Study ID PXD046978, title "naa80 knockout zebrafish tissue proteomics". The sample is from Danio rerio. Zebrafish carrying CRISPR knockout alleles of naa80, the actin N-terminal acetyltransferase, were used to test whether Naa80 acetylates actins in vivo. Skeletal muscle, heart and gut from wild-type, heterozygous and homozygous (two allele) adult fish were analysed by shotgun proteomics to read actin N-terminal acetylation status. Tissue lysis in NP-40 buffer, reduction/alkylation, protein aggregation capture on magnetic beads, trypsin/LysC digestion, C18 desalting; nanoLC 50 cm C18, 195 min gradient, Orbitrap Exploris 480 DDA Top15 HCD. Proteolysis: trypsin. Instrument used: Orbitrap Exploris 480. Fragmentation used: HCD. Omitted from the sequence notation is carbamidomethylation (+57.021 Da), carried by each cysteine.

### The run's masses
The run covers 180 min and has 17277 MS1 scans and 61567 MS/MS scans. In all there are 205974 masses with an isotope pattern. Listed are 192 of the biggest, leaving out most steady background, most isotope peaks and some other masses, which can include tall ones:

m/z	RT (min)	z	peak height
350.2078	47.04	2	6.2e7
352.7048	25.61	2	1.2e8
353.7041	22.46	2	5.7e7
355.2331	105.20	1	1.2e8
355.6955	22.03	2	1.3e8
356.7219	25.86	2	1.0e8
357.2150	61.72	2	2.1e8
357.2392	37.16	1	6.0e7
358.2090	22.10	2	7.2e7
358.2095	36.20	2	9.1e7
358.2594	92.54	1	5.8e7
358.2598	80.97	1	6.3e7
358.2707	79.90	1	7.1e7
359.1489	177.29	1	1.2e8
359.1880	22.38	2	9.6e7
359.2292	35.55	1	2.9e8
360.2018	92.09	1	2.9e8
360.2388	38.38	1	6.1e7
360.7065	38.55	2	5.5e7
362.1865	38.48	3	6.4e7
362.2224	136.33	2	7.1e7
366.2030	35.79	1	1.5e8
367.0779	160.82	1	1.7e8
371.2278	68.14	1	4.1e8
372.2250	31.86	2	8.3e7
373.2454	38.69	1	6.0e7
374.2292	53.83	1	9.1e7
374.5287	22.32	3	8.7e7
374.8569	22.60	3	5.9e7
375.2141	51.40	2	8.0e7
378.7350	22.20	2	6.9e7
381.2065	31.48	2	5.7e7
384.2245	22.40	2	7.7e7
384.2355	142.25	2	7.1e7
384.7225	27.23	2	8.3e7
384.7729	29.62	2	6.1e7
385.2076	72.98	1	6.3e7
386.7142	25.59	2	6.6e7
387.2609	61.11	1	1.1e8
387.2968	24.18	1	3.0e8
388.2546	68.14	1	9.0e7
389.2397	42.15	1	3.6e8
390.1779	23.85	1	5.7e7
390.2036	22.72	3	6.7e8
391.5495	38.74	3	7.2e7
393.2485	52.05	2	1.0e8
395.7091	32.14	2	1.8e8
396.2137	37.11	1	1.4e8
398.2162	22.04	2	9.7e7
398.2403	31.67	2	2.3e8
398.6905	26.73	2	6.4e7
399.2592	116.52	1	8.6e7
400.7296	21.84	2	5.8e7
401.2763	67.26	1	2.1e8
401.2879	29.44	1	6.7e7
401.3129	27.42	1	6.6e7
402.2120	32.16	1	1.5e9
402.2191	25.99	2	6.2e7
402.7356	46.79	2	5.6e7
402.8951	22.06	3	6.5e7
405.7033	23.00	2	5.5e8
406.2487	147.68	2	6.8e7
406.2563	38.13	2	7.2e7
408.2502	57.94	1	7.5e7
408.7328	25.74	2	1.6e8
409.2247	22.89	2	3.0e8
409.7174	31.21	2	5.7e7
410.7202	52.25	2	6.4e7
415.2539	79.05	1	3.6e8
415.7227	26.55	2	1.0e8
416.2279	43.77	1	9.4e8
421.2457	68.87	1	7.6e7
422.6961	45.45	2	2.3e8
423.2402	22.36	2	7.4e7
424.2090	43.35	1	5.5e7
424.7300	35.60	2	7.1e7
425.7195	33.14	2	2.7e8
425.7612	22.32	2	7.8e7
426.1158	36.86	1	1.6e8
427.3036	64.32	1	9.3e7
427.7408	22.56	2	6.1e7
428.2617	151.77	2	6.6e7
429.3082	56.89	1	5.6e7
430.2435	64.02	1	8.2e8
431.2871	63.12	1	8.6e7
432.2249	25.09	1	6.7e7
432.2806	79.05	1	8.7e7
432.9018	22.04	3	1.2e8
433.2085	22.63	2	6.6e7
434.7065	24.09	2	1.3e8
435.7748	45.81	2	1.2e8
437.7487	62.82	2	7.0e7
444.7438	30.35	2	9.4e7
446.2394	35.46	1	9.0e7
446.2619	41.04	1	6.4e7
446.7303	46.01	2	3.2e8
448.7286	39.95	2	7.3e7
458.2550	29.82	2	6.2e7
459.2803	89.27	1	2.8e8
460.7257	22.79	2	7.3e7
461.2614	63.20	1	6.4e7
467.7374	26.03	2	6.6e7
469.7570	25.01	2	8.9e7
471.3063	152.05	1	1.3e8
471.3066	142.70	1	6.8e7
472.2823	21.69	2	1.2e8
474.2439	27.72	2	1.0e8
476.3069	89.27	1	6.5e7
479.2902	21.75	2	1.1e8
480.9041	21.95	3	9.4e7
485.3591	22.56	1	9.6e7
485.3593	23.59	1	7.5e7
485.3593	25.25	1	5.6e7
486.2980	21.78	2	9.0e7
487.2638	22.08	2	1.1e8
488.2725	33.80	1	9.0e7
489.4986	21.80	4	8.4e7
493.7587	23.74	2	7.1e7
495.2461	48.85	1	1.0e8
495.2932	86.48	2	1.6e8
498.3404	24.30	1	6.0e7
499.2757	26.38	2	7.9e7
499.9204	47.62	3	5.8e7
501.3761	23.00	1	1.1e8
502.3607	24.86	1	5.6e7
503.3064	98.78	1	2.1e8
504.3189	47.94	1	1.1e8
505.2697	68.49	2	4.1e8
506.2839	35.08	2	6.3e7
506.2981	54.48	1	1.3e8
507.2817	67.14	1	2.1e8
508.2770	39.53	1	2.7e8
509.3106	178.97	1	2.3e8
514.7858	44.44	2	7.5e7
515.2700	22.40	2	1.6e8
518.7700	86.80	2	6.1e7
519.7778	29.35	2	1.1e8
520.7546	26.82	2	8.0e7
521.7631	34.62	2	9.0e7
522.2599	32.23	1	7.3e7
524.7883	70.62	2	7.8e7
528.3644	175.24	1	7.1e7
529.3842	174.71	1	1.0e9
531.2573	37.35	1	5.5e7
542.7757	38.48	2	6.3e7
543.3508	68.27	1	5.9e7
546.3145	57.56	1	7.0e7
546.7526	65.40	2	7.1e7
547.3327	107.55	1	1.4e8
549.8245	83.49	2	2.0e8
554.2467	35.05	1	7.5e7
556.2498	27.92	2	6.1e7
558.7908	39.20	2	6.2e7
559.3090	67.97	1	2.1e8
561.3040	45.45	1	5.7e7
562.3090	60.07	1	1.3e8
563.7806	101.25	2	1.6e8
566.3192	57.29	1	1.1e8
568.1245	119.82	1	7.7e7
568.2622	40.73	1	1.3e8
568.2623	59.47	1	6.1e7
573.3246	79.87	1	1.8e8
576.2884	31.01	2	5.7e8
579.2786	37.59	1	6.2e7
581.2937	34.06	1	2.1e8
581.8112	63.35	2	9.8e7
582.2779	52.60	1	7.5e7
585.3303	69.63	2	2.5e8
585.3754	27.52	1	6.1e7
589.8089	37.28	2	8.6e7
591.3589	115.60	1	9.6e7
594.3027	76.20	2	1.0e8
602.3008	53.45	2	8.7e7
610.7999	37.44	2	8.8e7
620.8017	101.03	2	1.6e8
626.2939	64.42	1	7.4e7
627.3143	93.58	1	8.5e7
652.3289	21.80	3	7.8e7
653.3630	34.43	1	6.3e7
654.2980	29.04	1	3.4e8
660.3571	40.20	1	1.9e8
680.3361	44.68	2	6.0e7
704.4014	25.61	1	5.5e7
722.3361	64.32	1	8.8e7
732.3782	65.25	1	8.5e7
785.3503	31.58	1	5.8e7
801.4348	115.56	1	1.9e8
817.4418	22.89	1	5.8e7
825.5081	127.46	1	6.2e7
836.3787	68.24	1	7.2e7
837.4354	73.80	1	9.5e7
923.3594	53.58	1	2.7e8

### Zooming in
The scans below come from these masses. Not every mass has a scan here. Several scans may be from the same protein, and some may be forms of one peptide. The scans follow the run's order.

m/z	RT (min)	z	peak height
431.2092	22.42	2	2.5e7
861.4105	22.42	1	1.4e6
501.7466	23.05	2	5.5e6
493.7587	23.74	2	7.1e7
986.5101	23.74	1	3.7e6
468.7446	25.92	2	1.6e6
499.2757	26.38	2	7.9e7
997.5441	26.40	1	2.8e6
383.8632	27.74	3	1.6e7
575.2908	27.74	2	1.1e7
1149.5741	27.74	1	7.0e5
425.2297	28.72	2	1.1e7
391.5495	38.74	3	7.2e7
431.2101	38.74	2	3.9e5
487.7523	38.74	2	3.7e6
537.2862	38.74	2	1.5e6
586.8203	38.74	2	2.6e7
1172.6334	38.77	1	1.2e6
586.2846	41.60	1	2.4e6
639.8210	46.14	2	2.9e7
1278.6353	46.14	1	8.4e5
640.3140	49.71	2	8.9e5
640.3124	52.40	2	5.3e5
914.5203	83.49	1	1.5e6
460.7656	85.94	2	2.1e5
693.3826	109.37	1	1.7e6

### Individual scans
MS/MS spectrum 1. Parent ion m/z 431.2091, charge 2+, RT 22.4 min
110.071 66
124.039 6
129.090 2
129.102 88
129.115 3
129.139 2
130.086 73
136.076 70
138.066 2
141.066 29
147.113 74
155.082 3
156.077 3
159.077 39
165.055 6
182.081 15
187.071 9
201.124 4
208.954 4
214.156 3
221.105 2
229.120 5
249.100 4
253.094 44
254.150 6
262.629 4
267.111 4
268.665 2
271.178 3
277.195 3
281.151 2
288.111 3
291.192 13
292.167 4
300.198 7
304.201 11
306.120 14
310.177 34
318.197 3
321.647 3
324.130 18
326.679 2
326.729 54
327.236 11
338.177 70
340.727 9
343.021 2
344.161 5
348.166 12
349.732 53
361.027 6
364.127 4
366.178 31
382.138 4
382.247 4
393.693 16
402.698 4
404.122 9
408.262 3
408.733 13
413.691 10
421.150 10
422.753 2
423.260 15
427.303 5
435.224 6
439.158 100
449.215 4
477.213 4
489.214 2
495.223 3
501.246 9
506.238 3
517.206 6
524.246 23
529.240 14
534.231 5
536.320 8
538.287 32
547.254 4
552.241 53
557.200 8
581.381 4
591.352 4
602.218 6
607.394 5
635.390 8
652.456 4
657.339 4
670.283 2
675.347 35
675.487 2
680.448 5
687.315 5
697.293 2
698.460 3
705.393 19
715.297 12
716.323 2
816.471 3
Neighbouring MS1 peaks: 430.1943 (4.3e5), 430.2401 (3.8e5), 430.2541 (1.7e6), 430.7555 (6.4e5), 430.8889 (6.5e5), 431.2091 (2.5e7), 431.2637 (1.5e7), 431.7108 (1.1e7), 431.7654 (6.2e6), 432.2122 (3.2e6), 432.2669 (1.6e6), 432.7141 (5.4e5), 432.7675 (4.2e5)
Candidate sequences:
1. GEHDIYK, 0.99
Protein: pancreatic elastase (cela1.6, Q6AZC0)
Peaks accounted for:
147.113: y1
310.177: y2
423.260: y3
538.287: y4
675.347: y5
338.177: y5^2
402.698: y6^2
187.071: b2
324.130: b3
439.158: b4
552.241: b5
129.102: y1-18
130.086: y1-17
292.167: y2-18
657.339: y5-18
393.693: y6-18^2
306.120: b3-18
421.150: b4-18
534.231: b5-18
697.293: b6-18
159.077: a2
524.246: a5
201.124: internal-DI-28
229.120: internal-DI
249.100: internal-EH-18
253.094: internal-HD
267.111: internal-EH
364.127: internal-EHD-18
366.178: internal-HDI
382.138: internal-EHD
495.223: internal-EHDI
529.240: internal-HDIY
110.071: imm. H
136.076: imm. Y

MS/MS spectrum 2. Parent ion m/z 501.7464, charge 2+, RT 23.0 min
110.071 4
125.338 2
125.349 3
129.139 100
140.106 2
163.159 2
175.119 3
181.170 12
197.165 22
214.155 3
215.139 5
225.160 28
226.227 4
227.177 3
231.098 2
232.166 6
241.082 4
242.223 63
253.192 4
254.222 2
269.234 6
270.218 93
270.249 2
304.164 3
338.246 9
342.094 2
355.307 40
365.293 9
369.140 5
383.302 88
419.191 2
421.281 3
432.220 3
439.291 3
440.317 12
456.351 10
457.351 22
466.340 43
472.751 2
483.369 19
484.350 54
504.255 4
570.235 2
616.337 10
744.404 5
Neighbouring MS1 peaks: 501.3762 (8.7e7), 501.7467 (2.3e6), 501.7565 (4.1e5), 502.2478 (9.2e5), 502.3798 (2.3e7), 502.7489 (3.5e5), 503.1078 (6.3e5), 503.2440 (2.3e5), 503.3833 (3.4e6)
Candidate sequences:
1. EEQIAQER, 0.75
Protein: pancreatic elastase (cela1.6, Q6AZC0), if the peptide is right
Peaks accounted for:
175.119: y1
304.164: y2
432.220: y3
616.337: y5
744.404: y6
241.082: b2-18
369.140: b3-18
231.098: a2

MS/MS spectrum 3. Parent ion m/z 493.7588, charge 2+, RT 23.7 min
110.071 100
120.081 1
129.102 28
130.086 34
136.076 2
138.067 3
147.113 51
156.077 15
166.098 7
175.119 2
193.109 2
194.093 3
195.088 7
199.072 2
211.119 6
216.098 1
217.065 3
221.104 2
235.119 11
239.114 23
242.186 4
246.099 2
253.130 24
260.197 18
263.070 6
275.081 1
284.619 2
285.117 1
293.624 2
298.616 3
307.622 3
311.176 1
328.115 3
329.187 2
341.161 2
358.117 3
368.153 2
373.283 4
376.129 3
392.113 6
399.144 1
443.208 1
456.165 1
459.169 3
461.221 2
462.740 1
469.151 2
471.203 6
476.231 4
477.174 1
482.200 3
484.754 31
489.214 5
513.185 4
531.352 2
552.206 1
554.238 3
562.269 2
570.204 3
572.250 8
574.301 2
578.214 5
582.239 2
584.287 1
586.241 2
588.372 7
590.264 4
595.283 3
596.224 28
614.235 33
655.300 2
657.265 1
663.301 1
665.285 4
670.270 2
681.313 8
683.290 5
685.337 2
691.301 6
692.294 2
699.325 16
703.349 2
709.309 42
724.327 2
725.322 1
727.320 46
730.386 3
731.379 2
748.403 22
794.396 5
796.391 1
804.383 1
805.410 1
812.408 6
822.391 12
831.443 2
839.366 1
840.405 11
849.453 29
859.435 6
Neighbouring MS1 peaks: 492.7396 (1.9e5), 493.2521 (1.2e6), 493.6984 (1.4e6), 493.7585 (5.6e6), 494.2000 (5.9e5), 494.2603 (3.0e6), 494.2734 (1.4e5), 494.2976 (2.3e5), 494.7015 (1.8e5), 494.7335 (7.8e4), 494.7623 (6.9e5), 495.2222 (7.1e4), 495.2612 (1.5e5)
Candidate sequences:
1. HTCGGTLIK, 0.99
Protein: pancreatic elastase (cela1.6, Q6AZC0)
Peaks accounted for:
147.113: y1
260.197: y2
373.283: y3
531.352: y5
588.372: y6
748.403: y7
849.453: y8
239.114: b2
399.144: b3
456.165: b4
513.185: b5
614.235: b6
307.622: b6^2
727.320: b7
840.405: b8
129.102: y1-18
130.086: y1-17
242.186: y2-18
730.386: y7-18
731.379: y7-17
831.443: y8-18
221.104: b2-18
596.224: b6-18
298.616: b6-18^2
709.309: b7-18
822.391: b8-18
211.119: a2
586.241: a6
699.325: a7
812.408: a8
484.754: precursor-18^2
216.098: internal-GGT
275.081: internal-CGG
376.129: internal-TCGG
110.071: imm. H

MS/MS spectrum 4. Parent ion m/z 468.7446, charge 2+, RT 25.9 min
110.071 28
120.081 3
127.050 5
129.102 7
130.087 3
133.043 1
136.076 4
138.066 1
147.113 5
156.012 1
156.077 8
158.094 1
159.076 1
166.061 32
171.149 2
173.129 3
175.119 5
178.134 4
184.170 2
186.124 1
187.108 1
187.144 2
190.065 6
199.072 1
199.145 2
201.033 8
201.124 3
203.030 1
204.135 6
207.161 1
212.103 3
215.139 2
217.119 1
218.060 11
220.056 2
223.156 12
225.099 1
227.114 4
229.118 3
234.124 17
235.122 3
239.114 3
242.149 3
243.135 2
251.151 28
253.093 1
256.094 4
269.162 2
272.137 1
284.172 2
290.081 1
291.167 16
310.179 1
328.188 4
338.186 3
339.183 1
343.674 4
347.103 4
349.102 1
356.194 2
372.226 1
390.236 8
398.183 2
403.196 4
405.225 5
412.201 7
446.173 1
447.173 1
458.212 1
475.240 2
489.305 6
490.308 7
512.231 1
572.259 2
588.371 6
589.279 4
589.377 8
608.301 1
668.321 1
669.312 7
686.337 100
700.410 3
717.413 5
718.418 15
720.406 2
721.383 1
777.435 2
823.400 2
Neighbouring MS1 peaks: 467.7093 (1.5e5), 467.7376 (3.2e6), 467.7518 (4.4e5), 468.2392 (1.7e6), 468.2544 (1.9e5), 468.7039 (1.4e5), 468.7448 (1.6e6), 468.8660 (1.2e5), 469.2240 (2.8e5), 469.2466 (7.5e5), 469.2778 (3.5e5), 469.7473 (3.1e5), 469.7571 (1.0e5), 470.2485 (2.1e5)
Candidate sequences:
1. IHPNWNR, 0.98
Protein: pancreatic elastase (cela1.6, Q6AZC0)
Peaks accounted for:
175.119: y1
475.240: y3
589.279: y4
686.337: y5
343.674: y5^2
823.400: y6
412.201: y6^2
251.151: b2
158.094: y1-17
272.137: y2-17
458.212: y3-17
572.259: y4-17
669.312: y5-17
223.156: a2
212.103: internal-PN
398.183: internal-PNW
110.071: imm. H

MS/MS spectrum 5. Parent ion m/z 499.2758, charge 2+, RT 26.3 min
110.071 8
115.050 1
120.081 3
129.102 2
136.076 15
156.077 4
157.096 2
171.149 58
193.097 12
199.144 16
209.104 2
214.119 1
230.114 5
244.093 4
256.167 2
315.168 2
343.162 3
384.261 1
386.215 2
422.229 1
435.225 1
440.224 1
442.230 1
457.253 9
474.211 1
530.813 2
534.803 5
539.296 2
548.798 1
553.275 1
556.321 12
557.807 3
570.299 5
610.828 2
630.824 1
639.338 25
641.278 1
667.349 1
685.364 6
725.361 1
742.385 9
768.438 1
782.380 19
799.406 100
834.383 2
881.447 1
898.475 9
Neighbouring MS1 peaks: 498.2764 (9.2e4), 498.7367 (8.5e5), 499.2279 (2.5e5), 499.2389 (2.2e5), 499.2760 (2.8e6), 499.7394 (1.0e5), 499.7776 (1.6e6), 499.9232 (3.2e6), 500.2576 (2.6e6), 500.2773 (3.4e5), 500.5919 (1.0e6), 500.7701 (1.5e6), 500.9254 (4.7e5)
Candidate sequences:
1. VVGGEVARPN, 0.99
Protein: pancreatic elastase (cela1.6, Q6AZC0)
Peaks accounted for:
230.114: y2
386.215: y3
457.253: y4
556.321: y5
685.364: y6
742.385: y7
799.406: y8
898.475: y9
199.144: b2
256.167: b3
442.230: b5
768.438: b8
115.050: y1-18
440.224: y4-17
539.296: y5-17
667.349: y6-18
725.361: y7-17
782.380: y8-17
881.447: y9-17
171.149: a2
129.102: internal-VG-28
157.096: internal-VG
214.119: internal-VGG
244.093: internal-GGE
343.162: internal-VGGE

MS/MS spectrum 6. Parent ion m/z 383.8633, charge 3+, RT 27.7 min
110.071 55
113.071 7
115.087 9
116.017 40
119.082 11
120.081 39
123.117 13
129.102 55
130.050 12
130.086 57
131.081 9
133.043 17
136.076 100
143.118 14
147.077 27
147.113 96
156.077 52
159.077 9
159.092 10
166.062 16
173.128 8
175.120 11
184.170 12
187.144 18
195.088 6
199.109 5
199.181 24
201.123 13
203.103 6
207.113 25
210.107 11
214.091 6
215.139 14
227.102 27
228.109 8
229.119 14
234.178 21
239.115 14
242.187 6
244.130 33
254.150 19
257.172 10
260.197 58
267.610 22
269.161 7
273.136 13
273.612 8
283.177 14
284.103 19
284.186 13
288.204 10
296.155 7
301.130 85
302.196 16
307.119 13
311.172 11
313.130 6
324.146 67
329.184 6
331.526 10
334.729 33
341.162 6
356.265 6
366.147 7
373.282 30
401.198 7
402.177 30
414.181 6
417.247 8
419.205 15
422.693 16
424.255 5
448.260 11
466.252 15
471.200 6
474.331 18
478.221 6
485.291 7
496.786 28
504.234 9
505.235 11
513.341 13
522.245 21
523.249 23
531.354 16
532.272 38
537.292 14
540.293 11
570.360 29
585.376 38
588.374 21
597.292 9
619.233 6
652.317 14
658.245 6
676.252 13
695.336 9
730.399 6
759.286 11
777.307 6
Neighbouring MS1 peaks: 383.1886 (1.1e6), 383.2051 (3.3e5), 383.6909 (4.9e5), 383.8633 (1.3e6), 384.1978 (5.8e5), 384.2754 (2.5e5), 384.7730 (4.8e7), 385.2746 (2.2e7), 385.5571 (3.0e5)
Compared with scan 3, this peptide measures about 163.07 Da heavier. Recurring here: scan 3's y1, y2, y3, y5 and y6. Shifted by that mass: scan 3's b2 to 402.177 (b3 here), b4 to 619.233 (b5 here), b5 to 676.252 (b6 here), b6 to 777.307 (b7 here).
Candidate sequences:
1. YHTCGGTLIK, 0.99
Protein: pancreatic elastase (cela1.6, Q6AZC0)
Peaks accounted for:
147.113: y1
260.197: y2
373.282: y3
187.144: y3^2
474.331: y4
531.354: y5
588.374: y6
301.130: b2
402.177: b3
619.233: b5
676.252: b6
777.307: b7
129.102: y1-18
130.086: y1-17
242.187: y2-18
513.341: y5-18
257.172: y5-18^2
570.360: y6-18
730.399: y7-18
658.245: b6-18
759.286: b7-18
273.136: a2
329.184: internal-GGTL
110.071: imm. H
133.043: imm. C(cam)
136.076: imm. Y

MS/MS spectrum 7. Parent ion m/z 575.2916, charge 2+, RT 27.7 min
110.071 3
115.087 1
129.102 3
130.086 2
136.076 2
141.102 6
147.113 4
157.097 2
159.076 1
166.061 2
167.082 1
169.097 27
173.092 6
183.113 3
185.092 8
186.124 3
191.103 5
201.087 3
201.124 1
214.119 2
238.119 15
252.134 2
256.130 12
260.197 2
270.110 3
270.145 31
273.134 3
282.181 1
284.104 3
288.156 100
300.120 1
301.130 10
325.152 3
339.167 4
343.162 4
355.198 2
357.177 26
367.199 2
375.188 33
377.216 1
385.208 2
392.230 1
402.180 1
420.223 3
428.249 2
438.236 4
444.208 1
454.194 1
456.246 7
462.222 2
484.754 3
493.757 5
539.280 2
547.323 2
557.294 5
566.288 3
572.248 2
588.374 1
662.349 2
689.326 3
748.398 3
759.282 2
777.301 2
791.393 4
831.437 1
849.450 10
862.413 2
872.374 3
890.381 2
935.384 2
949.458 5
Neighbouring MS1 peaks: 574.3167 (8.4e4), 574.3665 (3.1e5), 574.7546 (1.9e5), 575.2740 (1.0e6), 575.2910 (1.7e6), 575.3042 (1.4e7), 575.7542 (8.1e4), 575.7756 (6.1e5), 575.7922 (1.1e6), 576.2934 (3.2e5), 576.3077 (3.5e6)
Same neutral mass as scan 6, in a different charge state and at about the same time. Recurring here: scan 6's b2, b3, b7, y1, y2 and y6.
Candidate sequences:
1. YHTCGGTLIK, 0.90
Protein: pancreatic elastase (cela1.6, Q6AZC0)
Peaks accounted for:
147.113: y1
260.197: y2
588.374: y6
748.398: y7
849.450: y8
493.757: y9^2
301.130: b2
402.180: b3
777.301: b7
890.381: b8
129.102: y1-18
130.086: y1-17
831.437: y8-18
484.754: y9-18^2
759.282: b7-18
872.374: b8-18
273.134: a2
566.288: precursor-18^2
110.071: imm. H
136.076: imm. Y

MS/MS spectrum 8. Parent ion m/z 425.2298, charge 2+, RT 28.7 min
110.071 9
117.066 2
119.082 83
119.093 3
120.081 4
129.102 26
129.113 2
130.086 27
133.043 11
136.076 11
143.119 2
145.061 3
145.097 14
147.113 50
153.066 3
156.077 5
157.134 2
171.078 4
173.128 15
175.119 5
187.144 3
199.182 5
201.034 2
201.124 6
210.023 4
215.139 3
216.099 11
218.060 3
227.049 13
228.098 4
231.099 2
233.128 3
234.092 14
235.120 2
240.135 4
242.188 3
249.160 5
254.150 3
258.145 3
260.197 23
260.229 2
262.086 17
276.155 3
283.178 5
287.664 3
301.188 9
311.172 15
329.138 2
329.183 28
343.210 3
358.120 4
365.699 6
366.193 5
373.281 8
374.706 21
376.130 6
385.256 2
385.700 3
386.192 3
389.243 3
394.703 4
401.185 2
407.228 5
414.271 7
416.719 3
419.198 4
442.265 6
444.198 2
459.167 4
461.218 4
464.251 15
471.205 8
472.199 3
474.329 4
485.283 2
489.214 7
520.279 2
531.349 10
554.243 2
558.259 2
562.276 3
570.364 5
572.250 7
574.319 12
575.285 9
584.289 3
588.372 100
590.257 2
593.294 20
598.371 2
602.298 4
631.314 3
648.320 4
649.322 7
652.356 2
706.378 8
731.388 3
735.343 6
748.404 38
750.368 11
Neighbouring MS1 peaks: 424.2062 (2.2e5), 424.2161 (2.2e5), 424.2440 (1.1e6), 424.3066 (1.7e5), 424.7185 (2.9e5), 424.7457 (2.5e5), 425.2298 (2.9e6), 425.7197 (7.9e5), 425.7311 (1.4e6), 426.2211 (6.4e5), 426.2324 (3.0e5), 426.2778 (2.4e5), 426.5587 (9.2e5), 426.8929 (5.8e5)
Compared with scan 3, this peptide measures about 137.06 Da lighter. Shared peaks include that scan's y1, y2, y3, y5, y6 and y7. Moved by the same mass: that scan's b3 to 262.086 (b2 here), b5 to 376.130 (b4 here), b7 to 590.257 (b6 here).
Candidate sequences:
1. TCGGTLIK, 0.99
Protein: pancreatic elastase (cela1.6, Q6AZC0)
Peaks accounted for:
147.113: y1
260.197: y2
373.281: y3
474.329: y4
531.349: y5
588.372: y6
748.404: y7
374.706: y7^2
262.086: b2
376.130: b4
590.257: b6
129.102: y1-18
130.086: y1-17
242.188: y2-18
570.364: y6-18
365.699: y7-18^2
366.193: y7-17^2
358.120: b4-18
459.167: b5-18
572.250: b6-18
234.092: a2
416.719: precursor-17^2
216.099: internal-GGT
329.183: internal-GGTL
133.043: imm. C(cam)

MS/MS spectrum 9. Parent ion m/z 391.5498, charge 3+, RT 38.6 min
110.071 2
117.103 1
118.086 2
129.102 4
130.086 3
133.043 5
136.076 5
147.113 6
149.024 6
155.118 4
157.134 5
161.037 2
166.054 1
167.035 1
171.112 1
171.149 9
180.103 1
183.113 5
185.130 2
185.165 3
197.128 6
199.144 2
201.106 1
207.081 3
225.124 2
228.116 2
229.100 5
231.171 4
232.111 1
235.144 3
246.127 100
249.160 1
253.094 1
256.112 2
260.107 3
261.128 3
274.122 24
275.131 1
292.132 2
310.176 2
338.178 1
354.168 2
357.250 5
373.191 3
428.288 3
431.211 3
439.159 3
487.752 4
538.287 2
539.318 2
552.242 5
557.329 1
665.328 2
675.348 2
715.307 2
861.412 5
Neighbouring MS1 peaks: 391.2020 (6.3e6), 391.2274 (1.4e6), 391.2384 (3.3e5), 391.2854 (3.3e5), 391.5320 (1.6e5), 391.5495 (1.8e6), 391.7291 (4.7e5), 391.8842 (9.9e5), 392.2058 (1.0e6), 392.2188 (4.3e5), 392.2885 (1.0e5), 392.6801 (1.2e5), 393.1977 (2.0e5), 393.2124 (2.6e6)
Relative to scan 1, the neutral mass is about 311.22 Da heavier. Shared peaks include that scan's y1, y2, y4, y5 and y5^2.
Candidate sequences:
1. VVLGEHDIYK, 0.99
Protein: pancreatic elastase (cela1.6, Q6AZC0)
Peaks accounted for:
147.113: y1
310.176: y2
538.287: y4
675.348: y5
338.178: y5^2
861.412: y7
431.211: y7^2
487.752: y8^2
199.144: b2
129.102: y1-18
130.086: y1-17
171.149: a2
110.071: imm. H
136.076: imm. Y

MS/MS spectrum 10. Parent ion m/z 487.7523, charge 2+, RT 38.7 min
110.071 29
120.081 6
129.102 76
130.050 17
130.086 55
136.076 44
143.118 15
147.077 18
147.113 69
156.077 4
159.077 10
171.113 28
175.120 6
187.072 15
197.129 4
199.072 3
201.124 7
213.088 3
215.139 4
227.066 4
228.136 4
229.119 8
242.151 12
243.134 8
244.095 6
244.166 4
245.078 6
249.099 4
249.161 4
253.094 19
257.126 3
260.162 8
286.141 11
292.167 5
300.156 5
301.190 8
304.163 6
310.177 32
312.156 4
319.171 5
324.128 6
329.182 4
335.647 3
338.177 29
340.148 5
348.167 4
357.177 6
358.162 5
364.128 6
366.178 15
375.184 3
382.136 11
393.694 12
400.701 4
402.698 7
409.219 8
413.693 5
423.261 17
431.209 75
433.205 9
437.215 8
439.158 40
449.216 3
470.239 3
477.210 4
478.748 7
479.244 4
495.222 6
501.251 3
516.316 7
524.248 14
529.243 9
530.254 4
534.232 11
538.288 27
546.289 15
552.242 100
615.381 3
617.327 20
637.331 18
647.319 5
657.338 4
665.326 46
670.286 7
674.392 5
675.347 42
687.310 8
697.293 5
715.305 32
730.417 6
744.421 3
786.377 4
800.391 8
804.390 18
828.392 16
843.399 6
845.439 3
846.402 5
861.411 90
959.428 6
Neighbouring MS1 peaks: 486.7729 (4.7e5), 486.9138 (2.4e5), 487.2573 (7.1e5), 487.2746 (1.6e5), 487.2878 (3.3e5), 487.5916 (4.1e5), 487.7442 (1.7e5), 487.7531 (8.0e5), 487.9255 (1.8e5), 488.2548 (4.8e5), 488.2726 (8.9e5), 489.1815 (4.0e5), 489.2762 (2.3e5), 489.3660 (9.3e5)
Against scan 1, this peptide measures about 113.09 Da heavier. Recurring here: that scan's y1, y2, y3, y4, y5, y5^2 and y6^2. Shifted by that mass: scan 1's b2 to 300.156 (b3 here), b3 to 437.215 (b4 here), b4 to 552.242 (b5 here), b5 to 665.326 (b6 here).
Candidate sequences:
1. LGEHDIYK, 0.99
Protein: pancreatic elastase (cela1.6, Q6AZC0)
Peaks accounted for:
147.113: y1
310.177: y2
423.261: y3
538.288: y4
675.347: y5
338.177: y5^2
804.390: y6
402.698: y6^2
861.411: y7
431.209: y7^2
171.113: b2
300.156: b3
437.215: b4
552.242: b5
665.326: b6
828.392: b7
129.102: y1-18
130.086: y1-17
292.167: y2-18
657.338: y5-18
786.377: y6-18
393.694: y6-18^2
843.399: y7-18
534.232: b5-18
647.319: b6-18
143.118: a2
409.219: a4
524.248: a5
637.331: a6
800.391: a7
478.748: precursor-18^2
159.077: internal-GE-28
187.072: internal-GE
201.124: internal-DI-28
229.119: internal-DI
253.094: internal-HD
324.128: internal-GEH
364.128: internal-EHD-18
366.178: internal-HDI
382.136: internal-EHD
439.158: internal-GEHD
495.222: internal-EHDI
529.243: internal-HDIY
110.071: imm. H
136.076: imm. Y

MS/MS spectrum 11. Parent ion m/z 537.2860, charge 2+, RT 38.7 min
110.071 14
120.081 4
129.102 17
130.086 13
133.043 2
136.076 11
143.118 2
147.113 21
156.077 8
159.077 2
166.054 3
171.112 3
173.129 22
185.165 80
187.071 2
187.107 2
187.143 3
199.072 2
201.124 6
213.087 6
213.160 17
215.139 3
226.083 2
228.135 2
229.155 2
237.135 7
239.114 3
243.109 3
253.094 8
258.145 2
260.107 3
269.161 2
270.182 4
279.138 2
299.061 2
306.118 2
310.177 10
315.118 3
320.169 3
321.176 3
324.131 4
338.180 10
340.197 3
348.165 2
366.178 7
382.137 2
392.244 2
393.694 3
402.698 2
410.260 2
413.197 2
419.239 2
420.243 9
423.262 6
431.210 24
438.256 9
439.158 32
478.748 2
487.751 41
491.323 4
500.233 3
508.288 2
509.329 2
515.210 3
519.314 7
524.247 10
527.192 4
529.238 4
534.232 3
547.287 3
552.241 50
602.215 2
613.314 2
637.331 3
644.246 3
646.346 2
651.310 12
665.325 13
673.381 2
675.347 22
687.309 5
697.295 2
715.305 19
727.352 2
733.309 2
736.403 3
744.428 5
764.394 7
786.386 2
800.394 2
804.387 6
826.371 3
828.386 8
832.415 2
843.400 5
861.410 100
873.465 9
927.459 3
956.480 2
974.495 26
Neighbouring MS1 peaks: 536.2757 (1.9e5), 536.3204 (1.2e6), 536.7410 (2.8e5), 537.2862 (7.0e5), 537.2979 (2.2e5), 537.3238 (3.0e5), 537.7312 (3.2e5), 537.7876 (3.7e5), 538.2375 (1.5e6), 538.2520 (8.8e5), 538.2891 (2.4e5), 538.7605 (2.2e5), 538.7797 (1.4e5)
Compared with scan 10, the neutral mass is about 99.07 Da heavier. The two peak together, so the shorter may have broken off the longer in the ion source. The peaks in common include scan 10's y2, y3, y5, y5^2, y6, y6^2, y7 and y7^2. Shifted by that mass: scan 10's b2 to 270.182 (b3 here), b5 to 651.310 (b6 here), b6 to 764.394 (b7 here), b7 to 927.459 (b8 here).
Candidate sequences:
1. VLGEHDIYK, 0.99
Protein: pancreatic elastase (cela1.6, Q6AZC0)
Peaks accounted for:
147.113: y1
310.177: y2
423.262: y3
675.347: y5
338.180: y5^2
804.387: y6
402.698: y6^2
861.410: y7
431.210: y7^2
974.495: y8
487.751: y8^2
213.160: b2
270.182: b3
651.310: b6
764.394: b7
927.459: b8
129.102: y1-18
130.086: y1-17
786.386: y6-18
393.694: y6-18^2
843.400: y7-18
956.480: y8-18
478.748: y8-18^2
185.165: a2
736.403: a7
143.118: internal-LG-28
159.077: internal-GE-28
171.112: internal-LG
187.071: internal-GE
253.094: internal-HD
306.118: internal-GEH-18
324.131: internal-GEH
366.178: internal-HDI
382.137: internal-EHD
439.158: internal-GEHD
529.238: internal-HDIY
110.071: imm. H
136.076: imm. Y

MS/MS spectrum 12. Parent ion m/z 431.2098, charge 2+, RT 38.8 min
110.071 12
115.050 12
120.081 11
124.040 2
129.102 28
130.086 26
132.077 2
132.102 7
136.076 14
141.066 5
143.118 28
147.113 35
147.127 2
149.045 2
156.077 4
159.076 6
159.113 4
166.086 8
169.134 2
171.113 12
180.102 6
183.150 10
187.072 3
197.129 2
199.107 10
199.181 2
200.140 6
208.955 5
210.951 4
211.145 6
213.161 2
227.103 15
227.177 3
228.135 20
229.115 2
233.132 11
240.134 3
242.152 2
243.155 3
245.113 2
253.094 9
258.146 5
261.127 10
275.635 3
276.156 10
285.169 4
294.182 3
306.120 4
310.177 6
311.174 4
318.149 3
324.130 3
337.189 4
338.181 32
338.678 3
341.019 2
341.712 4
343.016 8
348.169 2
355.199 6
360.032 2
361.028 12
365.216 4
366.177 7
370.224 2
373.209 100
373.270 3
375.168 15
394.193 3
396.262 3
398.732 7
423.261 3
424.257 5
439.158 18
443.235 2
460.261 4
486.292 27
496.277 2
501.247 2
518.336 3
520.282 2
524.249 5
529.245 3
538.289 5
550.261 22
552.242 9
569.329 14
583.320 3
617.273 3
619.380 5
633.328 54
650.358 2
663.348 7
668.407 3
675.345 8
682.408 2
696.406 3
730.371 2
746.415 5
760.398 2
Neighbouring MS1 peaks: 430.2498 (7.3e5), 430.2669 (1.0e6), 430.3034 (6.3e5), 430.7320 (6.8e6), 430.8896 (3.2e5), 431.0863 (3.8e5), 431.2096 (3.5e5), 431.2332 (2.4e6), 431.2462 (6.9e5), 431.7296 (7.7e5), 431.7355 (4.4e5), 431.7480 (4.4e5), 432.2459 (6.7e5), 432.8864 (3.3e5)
The same precursor as scan 1, but 16 min later. The peaks in common include scan 1's b4, b5, y1, y2, y3, y4, y5 and y5^2.
Candidate sequences:
1. GEHDIYK, 0.95
Protein: pancreatic elastase (cela1.6, Q6AZC0)
Peaks accounted for:
147.113: y1
310.177: y2
423.261: y3
538.289: y4
675.345: y5
338.181: y5^2
187.072: b2
324.130: b3
439.158: b4
552.242: b5
129.102: y1-18
130.086: y1-17
520.282: y4-18
306.120: b3-18
159.076: a2
524.249: a5
366.177: internal-HDI
110.071: imm. H
136.076: imm. Y

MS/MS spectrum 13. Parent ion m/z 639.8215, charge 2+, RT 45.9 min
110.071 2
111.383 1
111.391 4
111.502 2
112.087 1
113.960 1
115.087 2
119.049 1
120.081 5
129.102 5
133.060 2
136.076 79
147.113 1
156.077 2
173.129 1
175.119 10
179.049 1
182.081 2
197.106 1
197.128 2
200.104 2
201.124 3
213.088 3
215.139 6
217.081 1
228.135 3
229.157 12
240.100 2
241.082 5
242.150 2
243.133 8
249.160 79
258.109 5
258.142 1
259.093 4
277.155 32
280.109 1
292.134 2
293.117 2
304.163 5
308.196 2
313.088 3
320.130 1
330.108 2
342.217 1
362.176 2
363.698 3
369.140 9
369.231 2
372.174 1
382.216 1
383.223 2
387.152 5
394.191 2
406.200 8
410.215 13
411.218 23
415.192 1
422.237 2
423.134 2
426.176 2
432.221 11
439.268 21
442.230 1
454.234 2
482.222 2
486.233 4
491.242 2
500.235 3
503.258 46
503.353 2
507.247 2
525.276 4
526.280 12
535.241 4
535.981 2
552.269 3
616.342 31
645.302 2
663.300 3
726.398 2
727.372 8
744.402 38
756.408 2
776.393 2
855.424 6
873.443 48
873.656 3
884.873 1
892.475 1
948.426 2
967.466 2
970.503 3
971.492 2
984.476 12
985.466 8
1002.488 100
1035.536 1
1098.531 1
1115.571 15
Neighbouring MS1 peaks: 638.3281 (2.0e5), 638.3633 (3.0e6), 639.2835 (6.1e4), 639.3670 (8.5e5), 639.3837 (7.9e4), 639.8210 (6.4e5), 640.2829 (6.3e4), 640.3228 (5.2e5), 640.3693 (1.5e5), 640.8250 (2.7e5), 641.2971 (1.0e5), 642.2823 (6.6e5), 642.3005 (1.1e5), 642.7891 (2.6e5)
Candidate sequences:
1. YLEEQIAQER, 0.99
Protein: pancreatic elastase (cela1.6, Q6AZC0)
Peaks accounted for:
175.119: y1
304.163: y2
432.221: y3
503.258: y4
616.342: y5
744.402: y6
873.443: y7
1002.488: y8
1115.571: y9
277.155: b2
406.200: b3
535.241: b4
663.300: b5
415.192: y3-17
486.233: y4-17
726.398: y6-18
727.372: y6-17
363.698: y6-18^2
984.476: y8-18
985.466: y8-17
249.160: a2
507.247: a4
200.104: internal-AQ
215.139: internal-LE-28
240.100: internal-EQ-18
241.082: internal-EE-18
242.150: internal-QI
243.133: internal-LE
258.109: internal-EQ
259.093: internal-EE
369.140: internal-EEQ-18
372.174: internal-LEE
387.152: internal-EEQ
442.230: internal-EQIA
500.235: internal-LEEQ
112.087: imm. R-17
136.076: imm. Y

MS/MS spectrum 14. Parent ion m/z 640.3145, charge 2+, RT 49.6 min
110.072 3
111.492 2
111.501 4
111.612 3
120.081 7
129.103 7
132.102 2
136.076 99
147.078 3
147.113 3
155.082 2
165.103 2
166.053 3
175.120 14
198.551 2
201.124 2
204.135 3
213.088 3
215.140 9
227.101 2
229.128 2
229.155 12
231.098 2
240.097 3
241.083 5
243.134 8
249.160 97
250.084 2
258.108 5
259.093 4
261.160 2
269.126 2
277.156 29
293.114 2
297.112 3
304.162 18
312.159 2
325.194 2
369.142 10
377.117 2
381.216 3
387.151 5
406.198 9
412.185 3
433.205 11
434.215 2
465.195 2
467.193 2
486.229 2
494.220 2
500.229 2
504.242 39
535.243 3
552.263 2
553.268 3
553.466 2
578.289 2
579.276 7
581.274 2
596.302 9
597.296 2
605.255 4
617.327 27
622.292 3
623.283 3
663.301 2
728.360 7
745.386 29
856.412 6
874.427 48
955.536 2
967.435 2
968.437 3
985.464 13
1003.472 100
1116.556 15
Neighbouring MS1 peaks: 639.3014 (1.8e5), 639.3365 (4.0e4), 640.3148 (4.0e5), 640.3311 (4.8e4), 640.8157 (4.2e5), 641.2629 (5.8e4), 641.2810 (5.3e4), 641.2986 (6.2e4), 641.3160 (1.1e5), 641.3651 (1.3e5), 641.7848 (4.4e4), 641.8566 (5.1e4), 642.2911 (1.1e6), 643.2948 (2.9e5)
Compared with scan 13, the neutral mass is about 0.99 Da heavier. The peaks in common include that scan's b2, b3, b4, b5, y1 and y2. Moved by the same mass: that scan's y3 to 433.205, y4 to 504.242, y5 to 617.327, y6 to 745.386, y7 to 874.427.
Candidate sequences:
1. YLEEQIAQ(+0.98)ER, 0.99
Protein: pancreatic elastase (cela1.6, Q6AZC0)
Peaks accounted for:
175.120: y1
304.162: y2
433.205: y3
504.242: y4
617.327: y5
745.386: y6
874.427: y7
1003.472: y8
1116.556: y9
277.156: b2
406.198: b3
535.243: b4
663.301: b5
486.229: y4-18
728.360: y6-17
856.412: y7-18
985.464: y8-18
249.160: a2
215.140: internal-LE-28
231.098: internal-EE-28
240.097: internal-EQ-18
241.083: internal-EE-18
243.134: internal-LE
258.108: internal-EQ
259.093: internal-EE
369.142: internal-EEQ-18
387.151: internal-EEQ
136.076: imm. Y

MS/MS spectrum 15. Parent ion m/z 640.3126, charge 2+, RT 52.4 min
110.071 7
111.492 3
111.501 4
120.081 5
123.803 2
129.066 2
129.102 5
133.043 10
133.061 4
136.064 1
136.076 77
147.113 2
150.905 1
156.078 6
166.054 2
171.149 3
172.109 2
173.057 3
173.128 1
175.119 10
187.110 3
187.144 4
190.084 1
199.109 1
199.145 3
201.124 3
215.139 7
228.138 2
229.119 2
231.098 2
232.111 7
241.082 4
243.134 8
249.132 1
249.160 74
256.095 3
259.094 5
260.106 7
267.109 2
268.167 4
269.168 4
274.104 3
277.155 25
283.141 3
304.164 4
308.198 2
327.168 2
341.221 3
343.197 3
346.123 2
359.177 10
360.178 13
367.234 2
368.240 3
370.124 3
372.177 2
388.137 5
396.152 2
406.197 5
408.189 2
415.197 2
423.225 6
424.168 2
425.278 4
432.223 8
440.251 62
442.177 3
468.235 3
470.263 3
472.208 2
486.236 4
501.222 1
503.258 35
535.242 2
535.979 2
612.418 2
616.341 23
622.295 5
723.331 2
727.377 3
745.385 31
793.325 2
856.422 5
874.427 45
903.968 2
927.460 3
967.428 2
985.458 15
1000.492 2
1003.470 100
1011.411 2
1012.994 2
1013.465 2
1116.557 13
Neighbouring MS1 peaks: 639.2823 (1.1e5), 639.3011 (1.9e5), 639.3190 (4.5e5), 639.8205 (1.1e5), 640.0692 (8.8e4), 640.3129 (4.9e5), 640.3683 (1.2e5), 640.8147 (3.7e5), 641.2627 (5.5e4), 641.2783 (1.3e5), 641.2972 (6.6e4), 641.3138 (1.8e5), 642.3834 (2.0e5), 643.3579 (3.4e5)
The same precursor as scan 14, but 3 min later. A modification may sit on another residue here, which would move the fragments between the two sites. Shared peaks include that scan's b3, b4, y1, y2, y6, y7, y8 and y9.
Candidate sequences:
1. YLEEQ(+0.98)IAQER, 0.99
Protein: pancreatic elastase (cela1.6, Q6AZC0)
Peaks accounted for:
175.119: y1
304.164: y2
432.223: y3
503.258: y4
616.341: y5
745.385: y6
874.427: y7
1003.470: y8
1116.557: y9
277.155: b2
406.197: b3
535.242: b4
415.197: y3-17
486.236: y4-17
727.377: y6-18
856.422: y7-18
985.458: y8-18
249.160: a2
215.139: internal-LE-28
231.098: internal-EE-28
241.082: internal-EE-18
243.134: internal-LE
259.094: internal-EE
370.124: internal-EEQ(+0.98)-18
372.177: internal-LEE
388.137: internal-EEQ(+0.98)
501.222: internal-LEEQ(+0.98)
136.076: imm. Y

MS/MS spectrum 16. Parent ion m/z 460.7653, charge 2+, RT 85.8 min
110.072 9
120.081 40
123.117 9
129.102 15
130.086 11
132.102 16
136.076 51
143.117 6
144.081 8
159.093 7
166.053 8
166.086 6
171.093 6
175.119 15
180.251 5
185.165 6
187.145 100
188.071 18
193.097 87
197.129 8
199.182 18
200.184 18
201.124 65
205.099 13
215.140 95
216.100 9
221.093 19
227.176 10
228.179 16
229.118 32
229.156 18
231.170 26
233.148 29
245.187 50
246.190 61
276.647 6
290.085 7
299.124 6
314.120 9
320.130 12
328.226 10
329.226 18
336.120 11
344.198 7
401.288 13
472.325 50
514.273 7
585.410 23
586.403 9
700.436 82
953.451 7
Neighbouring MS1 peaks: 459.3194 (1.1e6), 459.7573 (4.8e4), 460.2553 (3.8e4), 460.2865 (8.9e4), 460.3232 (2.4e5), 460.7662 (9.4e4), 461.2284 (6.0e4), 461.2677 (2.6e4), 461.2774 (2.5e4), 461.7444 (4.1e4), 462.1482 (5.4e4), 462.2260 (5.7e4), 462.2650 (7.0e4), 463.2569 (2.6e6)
Candidate sequences:
1. GYDIALLR, 0.99
Protein: pancreatic elastase (cela1.6, Q6AZC0)
Peaks accounted for:
175.119: y1
401.288: y3
472.325: y4
585.410: y5
700.436: y6
221.093: b2
336.120: b3
193.097: a2
136.076: imm. Y

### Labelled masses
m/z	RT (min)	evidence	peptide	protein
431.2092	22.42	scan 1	GEHDIYK	cela1.6
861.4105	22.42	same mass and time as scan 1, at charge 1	GEHDIYK	cela1.6
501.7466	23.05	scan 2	EEQIAQER (uncertain)	cela1.6, if the peptide is right
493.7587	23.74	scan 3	HTCGGTLIK	cela1.6
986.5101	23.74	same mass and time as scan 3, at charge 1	HTCGGTLIK	cela1.6
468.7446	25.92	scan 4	IHPNWNR	cela1.6
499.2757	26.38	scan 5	VVGGEVARPN	cela1.6
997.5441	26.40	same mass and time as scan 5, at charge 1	VVGGEVARPN	cela1.6
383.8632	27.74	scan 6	YHTCGGTLIK	cela1.6
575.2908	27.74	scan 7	YHTCGGTLIK	cela1.6
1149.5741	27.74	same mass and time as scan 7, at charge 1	YHTCGGTLIK	cela1.6
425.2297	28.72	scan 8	TCGGTLIK	cela1.6
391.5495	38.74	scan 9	VVLGEHDIYK	cela1.6
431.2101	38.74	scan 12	GEHDIYK	cela1.6
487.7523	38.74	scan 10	LGEHDIYK	cela1.6
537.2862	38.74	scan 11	VLGEHDIYK	cela1.6
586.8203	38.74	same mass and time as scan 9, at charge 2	VVLGEHDIYK	cela1.6
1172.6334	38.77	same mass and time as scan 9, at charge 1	VVLGEHDIYK	cela1.6
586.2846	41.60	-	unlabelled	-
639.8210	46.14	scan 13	YLEEQIAQER	cela1.6
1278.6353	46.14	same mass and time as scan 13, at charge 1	YLEEQIAQER	cela1.6
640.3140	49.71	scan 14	YLEEQIAQ(+0.98)ER	cela1.6
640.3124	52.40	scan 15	YLEEQ(+0.98)IAQER	cela1.6
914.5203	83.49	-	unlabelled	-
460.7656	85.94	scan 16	GYDIALLR	cela1.6
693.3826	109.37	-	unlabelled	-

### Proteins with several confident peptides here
- Scans 1, 3, 4, 5, 6, 7, 8, 9, 10, 11, 12, 13, 14, 15 and 16: 11 peptides of pancreatic elastase (cela1.6, Q6AZC0). These scans cover residues 20-39, 56-65, 84-93, 108-114 and 120-127 of its 266 residues. Scan 2 may belong here too.